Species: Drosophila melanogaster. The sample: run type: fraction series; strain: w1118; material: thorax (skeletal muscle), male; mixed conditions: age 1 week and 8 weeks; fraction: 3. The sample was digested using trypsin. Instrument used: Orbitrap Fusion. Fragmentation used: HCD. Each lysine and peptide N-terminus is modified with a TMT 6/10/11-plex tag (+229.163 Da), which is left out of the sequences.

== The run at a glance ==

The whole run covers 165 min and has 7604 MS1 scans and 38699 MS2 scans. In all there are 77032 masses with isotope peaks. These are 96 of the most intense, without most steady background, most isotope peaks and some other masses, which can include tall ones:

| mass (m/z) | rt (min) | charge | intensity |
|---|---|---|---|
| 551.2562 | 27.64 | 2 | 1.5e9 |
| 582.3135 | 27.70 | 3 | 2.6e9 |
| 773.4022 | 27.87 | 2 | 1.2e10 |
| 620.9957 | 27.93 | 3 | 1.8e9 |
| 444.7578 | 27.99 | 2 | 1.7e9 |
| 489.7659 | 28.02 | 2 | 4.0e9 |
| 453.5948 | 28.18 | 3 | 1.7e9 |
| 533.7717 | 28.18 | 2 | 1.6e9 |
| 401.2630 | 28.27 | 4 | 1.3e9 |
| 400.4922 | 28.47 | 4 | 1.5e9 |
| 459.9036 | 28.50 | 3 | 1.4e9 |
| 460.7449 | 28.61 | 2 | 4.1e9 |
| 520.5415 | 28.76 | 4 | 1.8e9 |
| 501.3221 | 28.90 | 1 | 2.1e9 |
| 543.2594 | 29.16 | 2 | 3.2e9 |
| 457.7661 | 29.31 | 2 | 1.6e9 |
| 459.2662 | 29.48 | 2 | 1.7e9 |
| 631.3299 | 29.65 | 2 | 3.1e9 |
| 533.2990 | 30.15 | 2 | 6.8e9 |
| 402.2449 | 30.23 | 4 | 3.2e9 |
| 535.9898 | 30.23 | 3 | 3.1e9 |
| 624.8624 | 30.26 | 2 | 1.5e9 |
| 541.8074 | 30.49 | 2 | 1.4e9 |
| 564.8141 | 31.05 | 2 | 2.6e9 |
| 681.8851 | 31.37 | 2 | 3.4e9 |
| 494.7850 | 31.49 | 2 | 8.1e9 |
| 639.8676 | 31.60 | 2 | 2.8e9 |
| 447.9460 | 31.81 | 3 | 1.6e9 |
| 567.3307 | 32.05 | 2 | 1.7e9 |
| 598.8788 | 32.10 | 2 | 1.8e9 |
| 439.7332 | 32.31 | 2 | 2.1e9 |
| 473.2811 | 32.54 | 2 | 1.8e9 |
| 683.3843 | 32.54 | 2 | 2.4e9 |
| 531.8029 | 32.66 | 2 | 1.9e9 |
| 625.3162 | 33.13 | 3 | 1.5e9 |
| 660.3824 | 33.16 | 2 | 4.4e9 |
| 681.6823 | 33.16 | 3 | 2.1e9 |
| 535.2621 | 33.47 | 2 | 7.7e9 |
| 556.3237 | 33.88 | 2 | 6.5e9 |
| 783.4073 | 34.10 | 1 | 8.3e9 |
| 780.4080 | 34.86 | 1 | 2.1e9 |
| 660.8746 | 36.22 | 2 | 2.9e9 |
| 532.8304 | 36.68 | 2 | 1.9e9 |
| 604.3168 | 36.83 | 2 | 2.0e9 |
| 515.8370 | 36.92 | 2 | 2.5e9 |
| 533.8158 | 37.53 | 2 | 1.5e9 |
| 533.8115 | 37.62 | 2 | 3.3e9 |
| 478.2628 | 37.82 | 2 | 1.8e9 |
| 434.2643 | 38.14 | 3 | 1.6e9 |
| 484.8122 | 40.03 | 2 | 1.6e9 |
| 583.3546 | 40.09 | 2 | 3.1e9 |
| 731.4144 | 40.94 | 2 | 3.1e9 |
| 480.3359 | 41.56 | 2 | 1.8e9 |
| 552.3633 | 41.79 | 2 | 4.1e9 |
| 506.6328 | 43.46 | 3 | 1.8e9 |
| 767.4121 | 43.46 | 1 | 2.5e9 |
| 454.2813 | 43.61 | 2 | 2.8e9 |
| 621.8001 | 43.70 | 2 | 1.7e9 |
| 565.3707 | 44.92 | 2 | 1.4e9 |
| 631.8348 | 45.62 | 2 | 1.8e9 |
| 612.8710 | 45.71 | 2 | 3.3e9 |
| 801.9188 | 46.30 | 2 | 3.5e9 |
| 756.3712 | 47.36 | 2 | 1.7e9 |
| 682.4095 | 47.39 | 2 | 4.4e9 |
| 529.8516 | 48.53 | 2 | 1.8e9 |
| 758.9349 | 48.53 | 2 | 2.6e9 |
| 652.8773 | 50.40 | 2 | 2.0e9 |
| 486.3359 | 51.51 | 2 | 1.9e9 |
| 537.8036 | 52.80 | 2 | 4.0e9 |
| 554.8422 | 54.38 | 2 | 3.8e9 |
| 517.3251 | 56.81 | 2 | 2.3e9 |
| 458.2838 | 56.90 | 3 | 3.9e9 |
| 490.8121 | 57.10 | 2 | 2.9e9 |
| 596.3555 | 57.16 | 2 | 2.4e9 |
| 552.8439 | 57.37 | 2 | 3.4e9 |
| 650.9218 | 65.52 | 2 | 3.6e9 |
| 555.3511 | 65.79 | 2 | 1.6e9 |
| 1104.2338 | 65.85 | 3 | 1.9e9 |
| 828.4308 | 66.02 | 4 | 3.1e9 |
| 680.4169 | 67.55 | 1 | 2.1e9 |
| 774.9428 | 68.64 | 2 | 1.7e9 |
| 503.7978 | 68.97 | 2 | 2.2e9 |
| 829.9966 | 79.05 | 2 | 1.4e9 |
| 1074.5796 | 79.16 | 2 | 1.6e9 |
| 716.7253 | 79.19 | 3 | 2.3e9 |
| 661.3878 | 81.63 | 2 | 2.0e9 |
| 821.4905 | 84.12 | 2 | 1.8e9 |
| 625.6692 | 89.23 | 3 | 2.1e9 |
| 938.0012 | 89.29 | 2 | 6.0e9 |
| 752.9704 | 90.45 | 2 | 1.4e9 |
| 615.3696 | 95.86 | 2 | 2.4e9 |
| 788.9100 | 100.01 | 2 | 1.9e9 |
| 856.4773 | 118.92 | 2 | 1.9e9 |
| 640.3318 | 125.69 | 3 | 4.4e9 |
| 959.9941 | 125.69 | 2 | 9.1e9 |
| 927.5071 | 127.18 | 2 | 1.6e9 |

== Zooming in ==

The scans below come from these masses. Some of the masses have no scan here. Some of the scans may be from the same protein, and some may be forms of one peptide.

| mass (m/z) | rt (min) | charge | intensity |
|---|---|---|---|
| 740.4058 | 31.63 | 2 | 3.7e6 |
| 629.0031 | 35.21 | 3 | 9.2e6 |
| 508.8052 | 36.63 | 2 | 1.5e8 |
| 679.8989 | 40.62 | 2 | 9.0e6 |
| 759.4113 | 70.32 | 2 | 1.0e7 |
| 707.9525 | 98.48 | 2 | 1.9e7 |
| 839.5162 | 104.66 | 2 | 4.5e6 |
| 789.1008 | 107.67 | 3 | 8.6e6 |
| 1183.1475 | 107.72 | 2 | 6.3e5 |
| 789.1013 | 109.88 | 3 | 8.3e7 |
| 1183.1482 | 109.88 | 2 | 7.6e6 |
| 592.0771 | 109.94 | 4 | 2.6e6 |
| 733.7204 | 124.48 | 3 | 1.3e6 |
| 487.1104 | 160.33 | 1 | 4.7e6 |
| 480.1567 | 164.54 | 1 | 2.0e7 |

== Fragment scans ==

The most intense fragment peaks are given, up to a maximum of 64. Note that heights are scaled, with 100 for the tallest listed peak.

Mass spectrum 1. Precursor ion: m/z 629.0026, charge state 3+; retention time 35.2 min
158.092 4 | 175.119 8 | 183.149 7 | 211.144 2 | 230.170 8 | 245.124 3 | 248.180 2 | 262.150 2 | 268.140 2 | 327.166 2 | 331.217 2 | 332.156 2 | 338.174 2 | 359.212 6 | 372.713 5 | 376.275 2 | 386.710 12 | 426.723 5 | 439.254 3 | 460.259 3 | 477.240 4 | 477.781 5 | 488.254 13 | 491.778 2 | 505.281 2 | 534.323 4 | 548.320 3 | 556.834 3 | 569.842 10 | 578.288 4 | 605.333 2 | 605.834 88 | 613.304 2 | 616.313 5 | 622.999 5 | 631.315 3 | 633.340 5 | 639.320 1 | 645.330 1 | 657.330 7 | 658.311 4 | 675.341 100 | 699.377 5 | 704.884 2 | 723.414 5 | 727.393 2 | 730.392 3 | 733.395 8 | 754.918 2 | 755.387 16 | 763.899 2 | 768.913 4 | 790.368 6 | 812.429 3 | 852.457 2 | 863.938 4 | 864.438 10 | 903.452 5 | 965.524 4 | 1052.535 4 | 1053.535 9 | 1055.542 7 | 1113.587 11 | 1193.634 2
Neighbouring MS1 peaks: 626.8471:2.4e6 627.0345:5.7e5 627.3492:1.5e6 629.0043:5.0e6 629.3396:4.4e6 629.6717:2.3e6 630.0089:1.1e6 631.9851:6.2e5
ID: EEQRPILDPTGASSR (99%)
Source protein: NF-kappa-B essential modulator (key, Q9GYV5)
Annotation:
  158.09 y1-NH3
  175.12 y1
  183.15 internal PI-CO
  211.14 internal PI
  230.17 cleaved tag
  245.12 y2-NH3
  262.15 y2
  327.17 internal PTGA
  331.22 a1
  332.16 y3-NH3
  338.17 y7++
  359.21 b1
  386.71 b4++
  426.72 b5-NH3++
  439.25 internal PILD
  460.26 a2
  477.24 y5
  488.25 b2
  491.78 b6++
  548.32 b7++
  578.29 y6
  605.83 b8++
  616.31 b3
  623.00 p-H2O+++
  657.33 y7-H2O
  658.31 y7-NH3
  675.34 y7
  699.38 y13++
  704.88 b10++
  733.40 b11++
  755.39 b4-NH3
  763.90 y14++
  768.91 b12++
  790.37 y8
  812.43 b13++
  903.45 y9
  965.52 b6-NH3
  1113.59 y11
  1193.63 b8-NH3

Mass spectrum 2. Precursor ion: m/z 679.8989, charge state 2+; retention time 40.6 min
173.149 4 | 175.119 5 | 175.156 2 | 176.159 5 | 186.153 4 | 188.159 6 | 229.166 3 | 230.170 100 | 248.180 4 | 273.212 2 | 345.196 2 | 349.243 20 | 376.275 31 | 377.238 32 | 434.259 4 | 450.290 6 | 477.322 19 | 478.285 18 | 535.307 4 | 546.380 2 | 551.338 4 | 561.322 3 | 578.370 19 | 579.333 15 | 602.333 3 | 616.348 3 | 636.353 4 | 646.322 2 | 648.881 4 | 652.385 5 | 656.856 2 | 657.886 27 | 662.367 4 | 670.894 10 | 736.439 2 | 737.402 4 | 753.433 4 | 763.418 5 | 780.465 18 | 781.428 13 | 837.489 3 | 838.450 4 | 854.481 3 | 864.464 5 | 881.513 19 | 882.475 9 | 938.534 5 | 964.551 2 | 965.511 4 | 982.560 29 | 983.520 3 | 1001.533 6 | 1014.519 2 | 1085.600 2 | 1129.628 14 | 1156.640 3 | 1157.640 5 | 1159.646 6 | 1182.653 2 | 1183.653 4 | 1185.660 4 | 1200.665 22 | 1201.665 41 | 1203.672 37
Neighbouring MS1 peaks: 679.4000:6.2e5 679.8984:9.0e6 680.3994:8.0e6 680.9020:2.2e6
ID: FTTTTTTK (90%)
Source protein: Transcription initiation factor TFIID subunit 9 (Taf9, Q27272)
Annotation:
  230.17 cleaved tag
  349.24 a1
  376.28 y1
  377.24 b1
  450.29 a2
  477.32 y2
  478.29 b2
  551.34 a3
  561.32 b3-H2O
  578.37 y3
  579.33 b3
  662.37 b4-H2O
  670.89 p-H2O++
  753.43 a5
  763.42 b5-H2O
  780.47 y5
  781.43 b5
  854.48 a6
  864.46 b6-H2O
  881.51 y6
  882.48 b6
  964.55 y7-H2O
  965.51 b7-H2O
  982.56 y7
  983.52 b7

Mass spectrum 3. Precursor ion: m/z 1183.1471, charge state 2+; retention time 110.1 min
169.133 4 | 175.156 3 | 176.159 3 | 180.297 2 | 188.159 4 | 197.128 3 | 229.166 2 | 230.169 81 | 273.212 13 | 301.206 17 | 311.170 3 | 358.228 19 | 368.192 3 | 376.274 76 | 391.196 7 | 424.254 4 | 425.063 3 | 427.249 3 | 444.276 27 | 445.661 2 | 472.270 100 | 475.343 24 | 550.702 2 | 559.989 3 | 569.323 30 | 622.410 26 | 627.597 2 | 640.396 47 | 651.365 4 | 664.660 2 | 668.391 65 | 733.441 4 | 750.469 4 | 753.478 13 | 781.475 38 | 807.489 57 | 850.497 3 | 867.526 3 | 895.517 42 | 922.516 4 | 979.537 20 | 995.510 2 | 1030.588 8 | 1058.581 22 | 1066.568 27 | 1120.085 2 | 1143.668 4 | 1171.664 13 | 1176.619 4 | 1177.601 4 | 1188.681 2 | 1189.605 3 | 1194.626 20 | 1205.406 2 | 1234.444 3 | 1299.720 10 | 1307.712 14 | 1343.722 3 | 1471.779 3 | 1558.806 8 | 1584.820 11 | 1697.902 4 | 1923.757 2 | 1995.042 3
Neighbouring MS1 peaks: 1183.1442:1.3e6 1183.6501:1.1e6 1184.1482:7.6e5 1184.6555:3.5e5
ID: AGNPVLNYLQSGDGQFVK (99%)
Source protein: Phosphoenolpyruvate carboxykinase [GTP] (Pepck2, Q7JXB5)
Annotation:
  169.13 internal PV-CO
  197.13 internal PV
  230.17 cleaved tag
  273.21 a1
  301.21 b1
  311.17 internal NPV
  358.23 b2
  368.19 internal GNPV
  376.27 y1
  391.20 internal LNY
  424.25 internal NPVL
  444.28 a3
  472.27 b3
  475.34 y2
  569.32 b4
  622.41 y3
  640.40 a5
  651.37 b5-NH3
  668.39 b5
  733.44 y4-NH3
  750.47 y4
  753.48 a6
  781.48 b6
  807.49 y5
  867.53 a7
  895.52 b7
  922.52 y6
  979.54 y7
  1030.59 a8
  1058.58 b8
  1066.57 y8
  1143.67 a9
  1171.66 b9
  1176.62 y9-H2O
  1177.60 y9-NH3
  1194.63 y9
  1299.72 b10
  1307.71 y10
  1558.81 b13
  1584.82 y12
  1697.90 y13

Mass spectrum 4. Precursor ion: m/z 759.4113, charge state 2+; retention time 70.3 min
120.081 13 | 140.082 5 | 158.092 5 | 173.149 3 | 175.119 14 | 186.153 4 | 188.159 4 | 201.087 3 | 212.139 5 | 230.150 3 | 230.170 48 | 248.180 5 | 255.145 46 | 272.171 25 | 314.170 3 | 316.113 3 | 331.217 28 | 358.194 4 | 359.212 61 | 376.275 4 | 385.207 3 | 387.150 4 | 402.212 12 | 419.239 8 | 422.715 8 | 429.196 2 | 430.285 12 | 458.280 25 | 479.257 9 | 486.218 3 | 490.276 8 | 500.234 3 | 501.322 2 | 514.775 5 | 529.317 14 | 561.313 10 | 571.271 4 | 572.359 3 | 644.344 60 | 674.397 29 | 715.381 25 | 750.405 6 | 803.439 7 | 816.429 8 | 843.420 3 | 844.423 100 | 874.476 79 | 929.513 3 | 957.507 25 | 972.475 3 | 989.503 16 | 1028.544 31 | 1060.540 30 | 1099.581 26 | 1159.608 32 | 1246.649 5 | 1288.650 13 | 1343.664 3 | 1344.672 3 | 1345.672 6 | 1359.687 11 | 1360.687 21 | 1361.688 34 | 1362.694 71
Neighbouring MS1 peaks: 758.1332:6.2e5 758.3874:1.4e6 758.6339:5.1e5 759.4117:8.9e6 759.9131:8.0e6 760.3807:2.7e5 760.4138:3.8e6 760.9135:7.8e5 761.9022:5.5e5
ID: EVADAEIAAFPR (99%)
Source protein: 28S ribosomal protein S14, mitochondrial (A0JQ38)
Annotation:
  120.08 imm. F
  158.09 y1-NH3
  175.12 y1
  201.09 internal AE
  230.17 cleaved tag
  255.15 y2-NH3
  272.17 y2
  314.17 internal AEI
  316.11 internal DAE
  331.22 a1
  359.21 b1
  385.21 internal AEIA
  387.15 internal ADAE
  402.21 y3-NH3
  419.24 y3
  429.20 internal DAEI
  430.29 a2
  458.28 b2
  490.28 y4
  501.32 a3
  529.32 b3
  561.31 y5
  644.34 b4
  674.40 y6
  715.38 b5
  750.41 p-H2O++
  803.44 y7
  816.43 a6
  844.42 b6
  874.48 y8
  929.51 a7
  957.51 b7
  972.48 y9-NH3
  989.50 y9
  1028.54 b8
  1060.54 y10
  1099.58 b9
  1159.61 y11
  1246.65 b10

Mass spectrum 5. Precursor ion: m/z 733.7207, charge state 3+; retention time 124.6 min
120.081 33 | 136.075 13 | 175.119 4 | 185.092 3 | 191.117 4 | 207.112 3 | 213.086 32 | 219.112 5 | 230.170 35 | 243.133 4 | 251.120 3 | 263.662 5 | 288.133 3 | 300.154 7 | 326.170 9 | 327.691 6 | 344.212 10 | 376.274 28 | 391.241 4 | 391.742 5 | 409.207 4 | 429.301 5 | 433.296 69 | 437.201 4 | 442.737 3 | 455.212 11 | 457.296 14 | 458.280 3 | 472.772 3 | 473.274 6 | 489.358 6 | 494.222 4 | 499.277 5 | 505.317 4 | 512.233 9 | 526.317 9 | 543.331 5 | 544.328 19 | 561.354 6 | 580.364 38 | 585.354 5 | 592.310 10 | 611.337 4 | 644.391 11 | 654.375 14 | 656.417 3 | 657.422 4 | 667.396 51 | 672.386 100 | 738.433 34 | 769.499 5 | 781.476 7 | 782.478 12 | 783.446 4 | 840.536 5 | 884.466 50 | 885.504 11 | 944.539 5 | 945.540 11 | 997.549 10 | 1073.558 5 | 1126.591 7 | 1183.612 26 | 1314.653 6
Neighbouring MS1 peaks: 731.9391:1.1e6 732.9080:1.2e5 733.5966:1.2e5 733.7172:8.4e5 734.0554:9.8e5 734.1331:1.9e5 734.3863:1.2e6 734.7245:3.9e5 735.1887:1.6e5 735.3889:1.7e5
ID: NLSQPDLEGMFASFGK (99%)
Source protein: Found in neurons, isoform K (fne, A0ACD4DAU9)
Annotation:
  120.08 imm. F
  185.09 internal PD-CO
  191.12 internal FA-CO
  213.09 internal PD
  219.11 internal FA
  230.17 cleaved tag
  243.13 internal LE
  300.15 internal LEG
  326.17 internal PDL
  344.21 b1
  376.27 y1
  429.30 a2
  433.30 y2
  455.21 internal PDLE
  457.30 b2
  512.23 internal PDLEG
  526.32 b3-H2O
  544.33 b3
  580.36 y3
  644.39 a4
  654.38 b4-H2O
  667.40 y4
  672.39 b4
  738.43 y5
  884.47 b6
  885.50 y6
  997.55 b7
  1073.56 y8
  1126.59 b8
  1183.61 b9
  1314.65 b10

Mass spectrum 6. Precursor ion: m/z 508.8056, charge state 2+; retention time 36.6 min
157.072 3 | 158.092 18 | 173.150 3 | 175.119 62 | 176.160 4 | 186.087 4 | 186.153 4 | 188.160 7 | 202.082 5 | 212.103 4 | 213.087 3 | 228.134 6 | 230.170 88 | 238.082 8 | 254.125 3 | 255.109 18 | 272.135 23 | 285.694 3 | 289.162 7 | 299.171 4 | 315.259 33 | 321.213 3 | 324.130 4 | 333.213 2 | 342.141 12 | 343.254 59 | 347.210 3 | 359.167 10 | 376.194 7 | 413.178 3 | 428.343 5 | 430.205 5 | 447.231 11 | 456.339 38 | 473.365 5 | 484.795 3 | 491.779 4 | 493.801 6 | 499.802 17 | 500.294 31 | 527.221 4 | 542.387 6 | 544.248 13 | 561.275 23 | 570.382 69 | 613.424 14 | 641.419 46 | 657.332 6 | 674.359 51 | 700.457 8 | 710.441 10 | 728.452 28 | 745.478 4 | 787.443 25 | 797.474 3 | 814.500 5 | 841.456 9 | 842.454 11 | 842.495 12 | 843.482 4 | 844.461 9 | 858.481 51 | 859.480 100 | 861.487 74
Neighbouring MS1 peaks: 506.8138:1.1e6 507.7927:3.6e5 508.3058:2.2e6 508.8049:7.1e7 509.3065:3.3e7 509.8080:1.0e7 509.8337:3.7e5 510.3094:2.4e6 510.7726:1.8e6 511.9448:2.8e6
ID: LLNASNR (99%)
Source protein: Innexin inx1 (ogre, P27716)
Annotation:
  158.09 y1-NH3
  175.12 y1
  186.09 internal NA
  202.08 internal SN
  228.13 internal LN
  230.17 cleaved tag
  272.14 y2-NH3
  289.16 y2
  299.17 internal LNA
  315.26 a1
  343.25 b1
  359.17 y3-NH3
  376.19 y3
  428.34 a2
  430.21 y4-NH3
  447.23 y4
  456.34 b2
  499.80 p-H2O++
  500.29 p-NH3++
  542.39 a3
  544.25 y5-NH3
  561.28 y5
  570.38 b3
  613.42 a4
  641.42 b4
  657.33 y6-NH3
  674.36 y6
  700.46 a5
  710.44 b5-H2O
  728.45 b5
  814.50 a6
  842.50 b6

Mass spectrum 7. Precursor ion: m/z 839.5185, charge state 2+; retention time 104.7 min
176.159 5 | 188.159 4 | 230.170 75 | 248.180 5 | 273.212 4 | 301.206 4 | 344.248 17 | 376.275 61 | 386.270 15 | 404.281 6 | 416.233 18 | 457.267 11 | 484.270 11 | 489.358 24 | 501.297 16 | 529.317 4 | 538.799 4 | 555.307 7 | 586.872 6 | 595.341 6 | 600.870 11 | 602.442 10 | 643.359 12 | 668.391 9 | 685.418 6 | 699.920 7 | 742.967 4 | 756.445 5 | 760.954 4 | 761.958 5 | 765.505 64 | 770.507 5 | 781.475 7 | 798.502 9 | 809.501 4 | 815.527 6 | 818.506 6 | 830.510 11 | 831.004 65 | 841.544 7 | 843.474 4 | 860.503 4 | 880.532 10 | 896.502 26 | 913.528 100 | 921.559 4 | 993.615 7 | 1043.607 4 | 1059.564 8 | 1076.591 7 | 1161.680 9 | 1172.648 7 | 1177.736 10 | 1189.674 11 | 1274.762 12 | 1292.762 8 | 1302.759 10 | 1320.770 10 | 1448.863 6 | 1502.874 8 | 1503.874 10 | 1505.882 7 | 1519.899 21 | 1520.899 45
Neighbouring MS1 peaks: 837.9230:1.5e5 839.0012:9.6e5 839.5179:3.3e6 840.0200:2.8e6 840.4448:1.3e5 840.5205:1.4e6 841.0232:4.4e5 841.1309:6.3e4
ID: RDALLDYLIK (99%)
Source protein: Innexin inx1 (ogre, P27716)
Annotation:
  230.17 cleaved tag
  376.28 y1
  386.27 b1
  457.27 b6++
  484.27 b2-NH3
  489.36 y2
  501.30 b2
  538.80 b7++
  555.31 b3-NH3
  595.34 b8++
  602.44 y3
  668.39 b4-NH3
  685.42 b4
  765.51 y4
  770.51 a5
  781.48 b5-NH3
  798.50 b5
  830.51 p-H2O++
  831.00 p-NH3++
  880.53 y5
  896.50 b6-NH3
  913.53 b6
  993.62 y6
  1059.56 b7-NH3
  1076.59 b7
  1161.68 a8
  1172.65 b8-NH3
  1177.74 y8
  1189.67 b8
  1274.76 y9-H2O
  1292.76 y9
  1302.76 b9

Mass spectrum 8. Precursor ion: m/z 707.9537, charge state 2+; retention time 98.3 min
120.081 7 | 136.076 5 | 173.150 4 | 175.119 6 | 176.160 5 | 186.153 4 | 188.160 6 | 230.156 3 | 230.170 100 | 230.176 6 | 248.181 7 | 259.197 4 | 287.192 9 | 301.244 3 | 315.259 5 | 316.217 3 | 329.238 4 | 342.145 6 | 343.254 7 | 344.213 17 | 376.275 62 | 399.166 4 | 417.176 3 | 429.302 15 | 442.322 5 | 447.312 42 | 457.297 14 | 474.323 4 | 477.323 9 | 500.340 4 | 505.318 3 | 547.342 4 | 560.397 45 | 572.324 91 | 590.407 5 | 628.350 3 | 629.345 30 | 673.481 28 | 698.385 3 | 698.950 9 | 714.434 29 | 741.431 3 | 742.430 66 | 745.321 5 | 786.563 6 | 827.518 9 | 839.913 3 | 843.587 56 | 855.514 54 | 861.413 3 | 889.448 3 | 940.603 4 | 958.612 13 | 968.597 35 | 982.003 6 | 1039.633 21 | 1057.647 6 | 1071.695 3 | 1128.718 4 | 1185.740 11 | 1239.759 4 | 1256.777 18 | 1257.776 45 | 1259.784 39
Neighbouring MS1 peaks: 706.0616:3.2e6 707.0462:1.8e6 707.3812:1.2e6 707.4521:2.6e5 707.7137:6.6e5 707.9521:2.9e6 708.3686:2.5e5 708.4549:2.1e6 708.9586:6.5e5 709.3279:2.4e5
ID: GGLDGLILAK (99%)
Source protein: RE31380p (CG9380, Q6NP37)
Annotation:
  230.17 cleaved tag
  259.20 a1
  287.19 b1
  316.22 a2
  344.21 b2
  376.28 y1
  429.30 a3
  447.31 y2
  457.30 b3
  560.40 y3
  572.32 b4
  629.35 b5
  673.48 y4
  698.95 p-H2O++
  714.43 a6
  742.43 b6
  786.56 y5
  827.52 a7
  843.59 y6
  855.51 b7
  940.60 y7-H2O
  958.61 y7
  968.60 b8
  1039.63 b9
  1071.70 y8
  1128.72 y9

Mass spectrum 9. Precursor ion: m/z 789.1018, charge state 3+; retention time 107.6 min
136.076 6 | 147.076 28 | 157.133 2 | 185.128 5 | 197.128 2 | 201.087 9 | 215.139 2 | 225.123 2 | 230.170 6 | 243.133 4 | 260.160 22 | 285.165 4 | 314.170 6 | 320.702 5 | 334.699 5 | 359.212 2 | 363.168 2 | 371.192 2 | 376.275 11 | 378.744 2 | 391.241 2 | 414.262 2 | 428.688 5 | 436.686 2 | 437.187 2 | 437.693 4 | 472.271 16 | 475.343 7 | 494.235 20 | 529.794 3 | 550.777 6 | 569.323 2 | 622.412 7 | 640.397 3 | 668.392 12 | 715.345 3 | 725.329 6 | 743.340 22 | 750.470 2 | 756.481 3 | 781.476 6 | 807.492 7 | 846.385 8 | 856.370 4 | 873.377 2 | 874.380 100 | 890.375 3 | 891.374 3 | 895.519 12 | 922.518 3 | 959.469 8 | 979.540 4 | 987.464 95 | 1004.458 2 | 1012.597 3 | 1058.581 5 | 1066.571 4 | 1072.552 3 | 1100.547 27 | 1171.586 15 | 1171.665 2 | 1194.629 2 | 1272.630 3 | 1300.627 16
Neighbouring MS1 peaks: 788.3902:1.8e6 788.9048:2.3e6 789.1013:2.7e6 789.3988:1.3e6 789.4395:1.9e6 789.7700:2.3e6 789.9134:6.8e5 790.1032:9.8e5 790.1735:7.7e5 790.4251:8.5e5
Same neutral mass as scan 3, at another charge, but 3 min earlier. Recurring here: scan 3's y2, y3, y4, y5, y6, y7, y8 and y9.
ID: AGNPVLNYLQSGDGQFVK (99%)
Source protein: Phosphoenolpyruvate carboxykinase [GTP] (Pepck2, Q7JXB5)
Annotation:
  136.08 imm. Y
  230.17 cleaved tag
  376.28 y1
  472.27 b3
  475.34 y2
  569.32 b4
  622.41 y3
  640.40 a5
  668.39 b5
  750.47 y4
  781.48 b6
  807.49 y5
  895.52 b7
  922.52 y6
  979.54 y7
  1058.58 b8
  1066.57 y8
  1171.67 b9
  1194.63 y9

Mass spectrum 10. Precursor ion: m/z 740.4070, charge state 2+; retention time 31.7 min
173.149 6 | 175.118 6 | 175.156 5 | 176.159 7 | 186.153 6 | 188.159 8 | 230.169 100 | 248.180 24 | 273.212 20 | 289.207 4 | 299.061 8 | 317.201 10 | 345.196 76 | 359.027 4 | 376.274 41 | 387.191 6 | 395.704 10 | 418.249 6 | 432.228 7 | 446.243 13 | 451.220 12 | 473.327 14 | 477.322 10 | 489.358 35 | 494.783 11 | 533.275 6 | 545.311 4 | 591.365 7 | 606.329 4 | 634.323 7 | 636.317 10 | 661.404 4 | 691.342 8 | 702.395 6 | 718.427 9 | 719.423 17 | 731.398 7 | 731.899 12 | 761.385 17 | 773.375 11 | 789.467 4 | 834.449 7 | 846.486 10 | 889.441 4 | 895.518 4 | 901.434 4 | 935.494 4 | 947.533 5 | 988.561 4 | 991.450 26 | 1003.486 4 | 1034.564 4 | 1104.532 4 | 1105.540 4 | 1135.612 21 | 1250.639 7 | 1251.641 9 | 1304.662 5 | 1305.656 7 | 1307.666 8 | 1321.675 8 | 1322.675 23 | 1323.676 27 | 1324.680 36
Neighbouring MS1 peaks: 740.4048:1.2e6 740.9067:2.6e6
ID: SESTGAGGDLK (99%)
Source protein: Transcription initiation factor TFIID subunit 9 (Taf9, Q27272)
Annotation:
  230.17 cleaved tag
  289.21 a1
  317.20 b1
  376.27 y1
  418.25 a2
  446.24 b2
  489.36 y2
  533.28 b3
  606.33 a4
  634.32 b4
  661.40 y4
  691.34 b5
  718.43 y5
  731.40 p-H2O++
  731.90 p-H2O++ iso1
  789.47 y6
  846.49 y7
  947.53 y8
  991.45 b9
  1034.56 y9
  1104.53 b10
  1105.54 b10 iso1
Probably mixed in: DSLTDQNTK (2+, m/z 740.41): b2 432.23, y2 477.32, b3 545.31, y3 591.37, y4 719.42, b5 761.39, y5 834.45, b6 889.44, y6 935.49, b7 1003.49, y8 1135.61

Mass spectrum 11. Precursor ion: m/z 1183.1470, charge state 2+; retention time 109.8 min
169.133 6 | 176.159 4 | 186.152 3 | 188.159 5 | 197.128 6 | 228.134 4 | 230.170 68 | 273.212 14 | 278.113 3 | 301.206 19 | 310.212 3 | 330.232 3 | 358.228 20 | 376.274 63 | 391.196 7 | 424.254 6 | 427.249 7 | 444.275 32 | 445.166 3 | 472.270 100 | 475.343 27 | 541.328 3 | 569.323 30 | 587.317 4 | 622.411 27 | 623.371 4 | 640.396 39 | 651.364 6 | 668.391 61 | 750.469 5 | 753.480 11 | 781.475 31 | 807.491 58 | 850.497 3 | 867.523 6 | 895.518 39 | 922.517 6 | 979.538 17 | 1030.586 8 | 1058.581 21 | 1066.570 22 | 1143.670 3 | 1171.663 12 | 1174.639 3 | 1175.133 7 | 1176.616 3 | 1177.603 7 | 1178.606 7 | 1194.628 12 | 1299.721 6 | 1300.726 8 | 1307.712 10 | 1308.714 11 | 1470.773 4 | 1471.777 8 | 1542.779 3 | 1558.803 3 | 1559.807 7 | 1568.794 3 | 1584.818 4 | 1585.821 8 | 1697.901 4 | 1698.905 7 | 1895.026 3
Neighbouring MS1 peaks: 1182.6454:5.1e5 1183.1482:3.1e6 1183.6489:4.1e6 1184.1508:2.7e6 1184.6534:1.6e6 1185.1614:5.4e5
The same precursor as scan 3 and at about the same time. Shared peaks include that scan's y5, y6, y7, y8, y9, y10, y12 and y13.
ID: AGNPVLNYLQSGDGQFVK (99%)
Source protein: Phosphoenolpyruvate carboxykinase [GTP] (Pepck2, Q7JXB5)
Annotation:
  169.13 internal PV-CO
  197.13 internal PV
  228.13 internal LN
  230.17 cleaved tag
  273.21 a1
  278.11 internal NY
  301.21 b1
  310.21 internal PVL
  330.23 a2
  358.23 b2
  376.27 y1
  391.20 internal LNY
  424.25 internal NPVL
  444.28 a3
  472.27 b3
  475.34 y2
  541.33 a4
  569.32 b4
  587.32 internal PVLNY
  622.41 y3
  640.40 a5
  651.36 b5-NH3
  668.39 b5
  750.47 y4
  753.48 a6
  781.48 b6
  807.49 y5
  867.52 a7
  895.52 b7
  922.52 y6
  979.54 y7
  1030.59 a8
  1058.58 b8
  1066.57 y8
  1143.67 a9
  1171.66 b9
  1174.64 p-NH3++
  1175.13 p-NH3++ iso1
  1176.62 y9-H2O
  1177.60 y9-NH3
  1178.61 y9-NH3 iso1
  1194.63 y9
  1299.72 b10
  1300.73 b10 iso1
  1307.71 y10
  1308.71 y10 iso1
  1470.77 y11
  1471.78 y11 iso1
  1558.80 b13
  1584.82 y12
  1585.82 y12 iso1
  1697.90 y13
  1698.91 y13 iso1

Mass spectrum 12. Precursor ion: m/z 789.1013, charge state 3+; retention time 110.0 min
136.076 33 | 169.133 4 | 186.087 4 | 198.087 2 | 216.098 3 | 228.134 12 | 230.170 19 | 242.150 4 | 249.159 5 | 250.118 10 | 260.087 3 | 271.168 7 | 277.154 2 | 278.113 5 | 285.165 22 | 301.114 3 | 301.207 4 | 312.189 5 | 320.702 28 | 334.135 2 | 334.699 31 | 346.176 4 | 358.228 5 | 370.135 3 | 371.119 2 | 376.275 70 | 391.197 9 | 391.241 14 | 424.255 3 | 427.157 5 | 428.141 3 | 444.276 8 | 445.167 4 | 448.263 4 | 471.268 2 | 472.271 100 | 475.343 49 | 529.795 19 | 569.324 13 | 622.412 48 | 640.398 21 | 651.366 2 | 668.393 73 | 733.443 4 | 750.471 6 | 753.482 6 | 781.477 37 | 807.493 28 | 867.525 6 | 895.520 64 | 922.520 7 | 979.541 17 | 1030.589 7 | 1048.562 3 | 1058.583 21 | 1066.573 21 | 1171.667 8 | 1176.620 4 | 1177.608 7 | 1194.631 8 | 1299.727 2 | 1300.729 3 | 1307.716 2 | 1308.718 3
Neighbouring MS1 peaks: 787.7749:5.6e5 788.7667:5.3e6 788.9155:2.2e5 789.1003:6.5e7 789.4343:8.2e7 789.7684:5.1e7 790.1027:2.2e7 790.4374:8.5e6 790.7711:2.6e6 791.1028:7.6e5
Same precursor as scan 9, but 2 min later. Recurring here: that scan's y2, y3, y4, y5, y6, y7, y8 and y9.
ID: AGNPVLNYLQSGDGQFVK (99%)
Source protein: Phosphoenolpyruvate carboxykinase [GTP] (Pepck2, Q7JXB5)
Annotation:
  136.08 imm. Y
  186.09 internal GQ
  198.09 internal QS-H2O
  216.10 internal QS
  228.13 internal LN
  230.17 cleaved tag
  242.15 internal LQ
  249.16 internal YL-CO
  250.12 internal NY-CO
  260.09 internal SGD
  277.15 internal YL
  278.11 internal NY
  301.11 internal DGQ
  301.21 b1
  358.23 b2
  376.28 y1
  391.20 internal LNY
  424.26 internal NPVL
  444.28 a3
  472.27 b3
  475.34 y2
  569.32 b4
  622.41 y3
  640.40 a5
  651.37 b5-NH3
  668.39 b5
  733.44 y4-NH3
  750.47 y4
  753.48 a6
  781.48 b6
  807.49 y5
  867.53 a7
  895.52 b7
  922.52 y6
  979.54 y7
  1030.59 a8
  1048.56 y8-H2O
  1058.58 b8
  1066.57 y8
  1171.67 b9
  1176.62 y9-H2O
  1177.61 y9-NH3
  1194.63 y9
  1299.73 b10
  1300.73 b10 iso1
  1307.72 y10
  1308.72 y10 iso1

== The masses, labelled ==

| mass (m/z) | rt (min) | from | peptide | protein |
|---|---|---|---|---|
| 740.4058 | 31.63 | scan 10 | SESTGAGGDLK | Taf9 |
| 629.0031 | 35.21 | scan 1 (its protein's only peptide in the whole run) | EEQRPILDPTGASSR | key (rests on one peptide) |
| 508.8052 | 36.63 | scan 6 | LLNASNR | ogre |
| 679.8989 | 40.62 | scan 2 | FTTTTTTK | Taf9 |
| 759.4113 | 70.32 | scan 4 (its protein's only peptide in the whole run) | EVADAEIAAFPR | 28S ribosomal protein S14, mitochondrial (A0JQ38) (rests on one peptide) |
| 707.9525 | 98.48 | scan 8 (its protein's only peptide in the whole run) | GGLDGLILAK | RE31380p (Q6NP37) (rests on one peptide) |
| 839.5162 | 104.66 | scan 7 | RDALLDYLIK | ogre |
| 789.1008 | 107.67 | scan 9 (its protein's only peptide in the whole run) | AGNPVLNYLQSGDGQFVK | Pepck2 (rests on one peptide) |
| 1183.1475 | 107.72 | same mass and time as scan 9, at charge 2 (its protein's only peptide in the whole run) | AGNPVLNYLQSGDGQFVK | Pepck2 (rests on one peptide) |
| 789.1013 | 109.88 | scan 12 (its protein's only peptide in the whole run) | AGNPVLNYLQSGDGQFVK | Pepck2 (rests on one peptide) |
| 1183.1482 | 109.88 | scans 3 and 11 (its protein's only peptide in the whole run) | AGNPVLNYLQSGDGQFVK | Pepck2 (rests on one peptide) |
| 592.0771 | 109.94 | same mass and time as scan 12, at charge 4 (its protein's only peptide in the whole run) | AGNPVLNYLQSGDGQFVK | Pepck2 (rests on one peptide) |
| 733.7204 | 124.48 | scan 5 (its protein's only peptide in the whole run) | NLSQPDLEGMFASFGK | fne (rests on one peptide) |
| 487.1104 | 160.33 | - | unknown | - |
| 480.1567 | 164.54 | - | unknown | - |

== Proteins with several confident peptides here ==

- Scans 2 and 10: 2 peptides of Transcription initiation factor TFIID subunit 9 (Taf9, Q27272). These scans cover residues 189-196 and 214-224 of its 278 residues.
- Scans 6 and 7: 2 peptides of Innexin inx1 (ogre, P27716). These scans cover residues 159-168 and 302-308 of its 362 residues.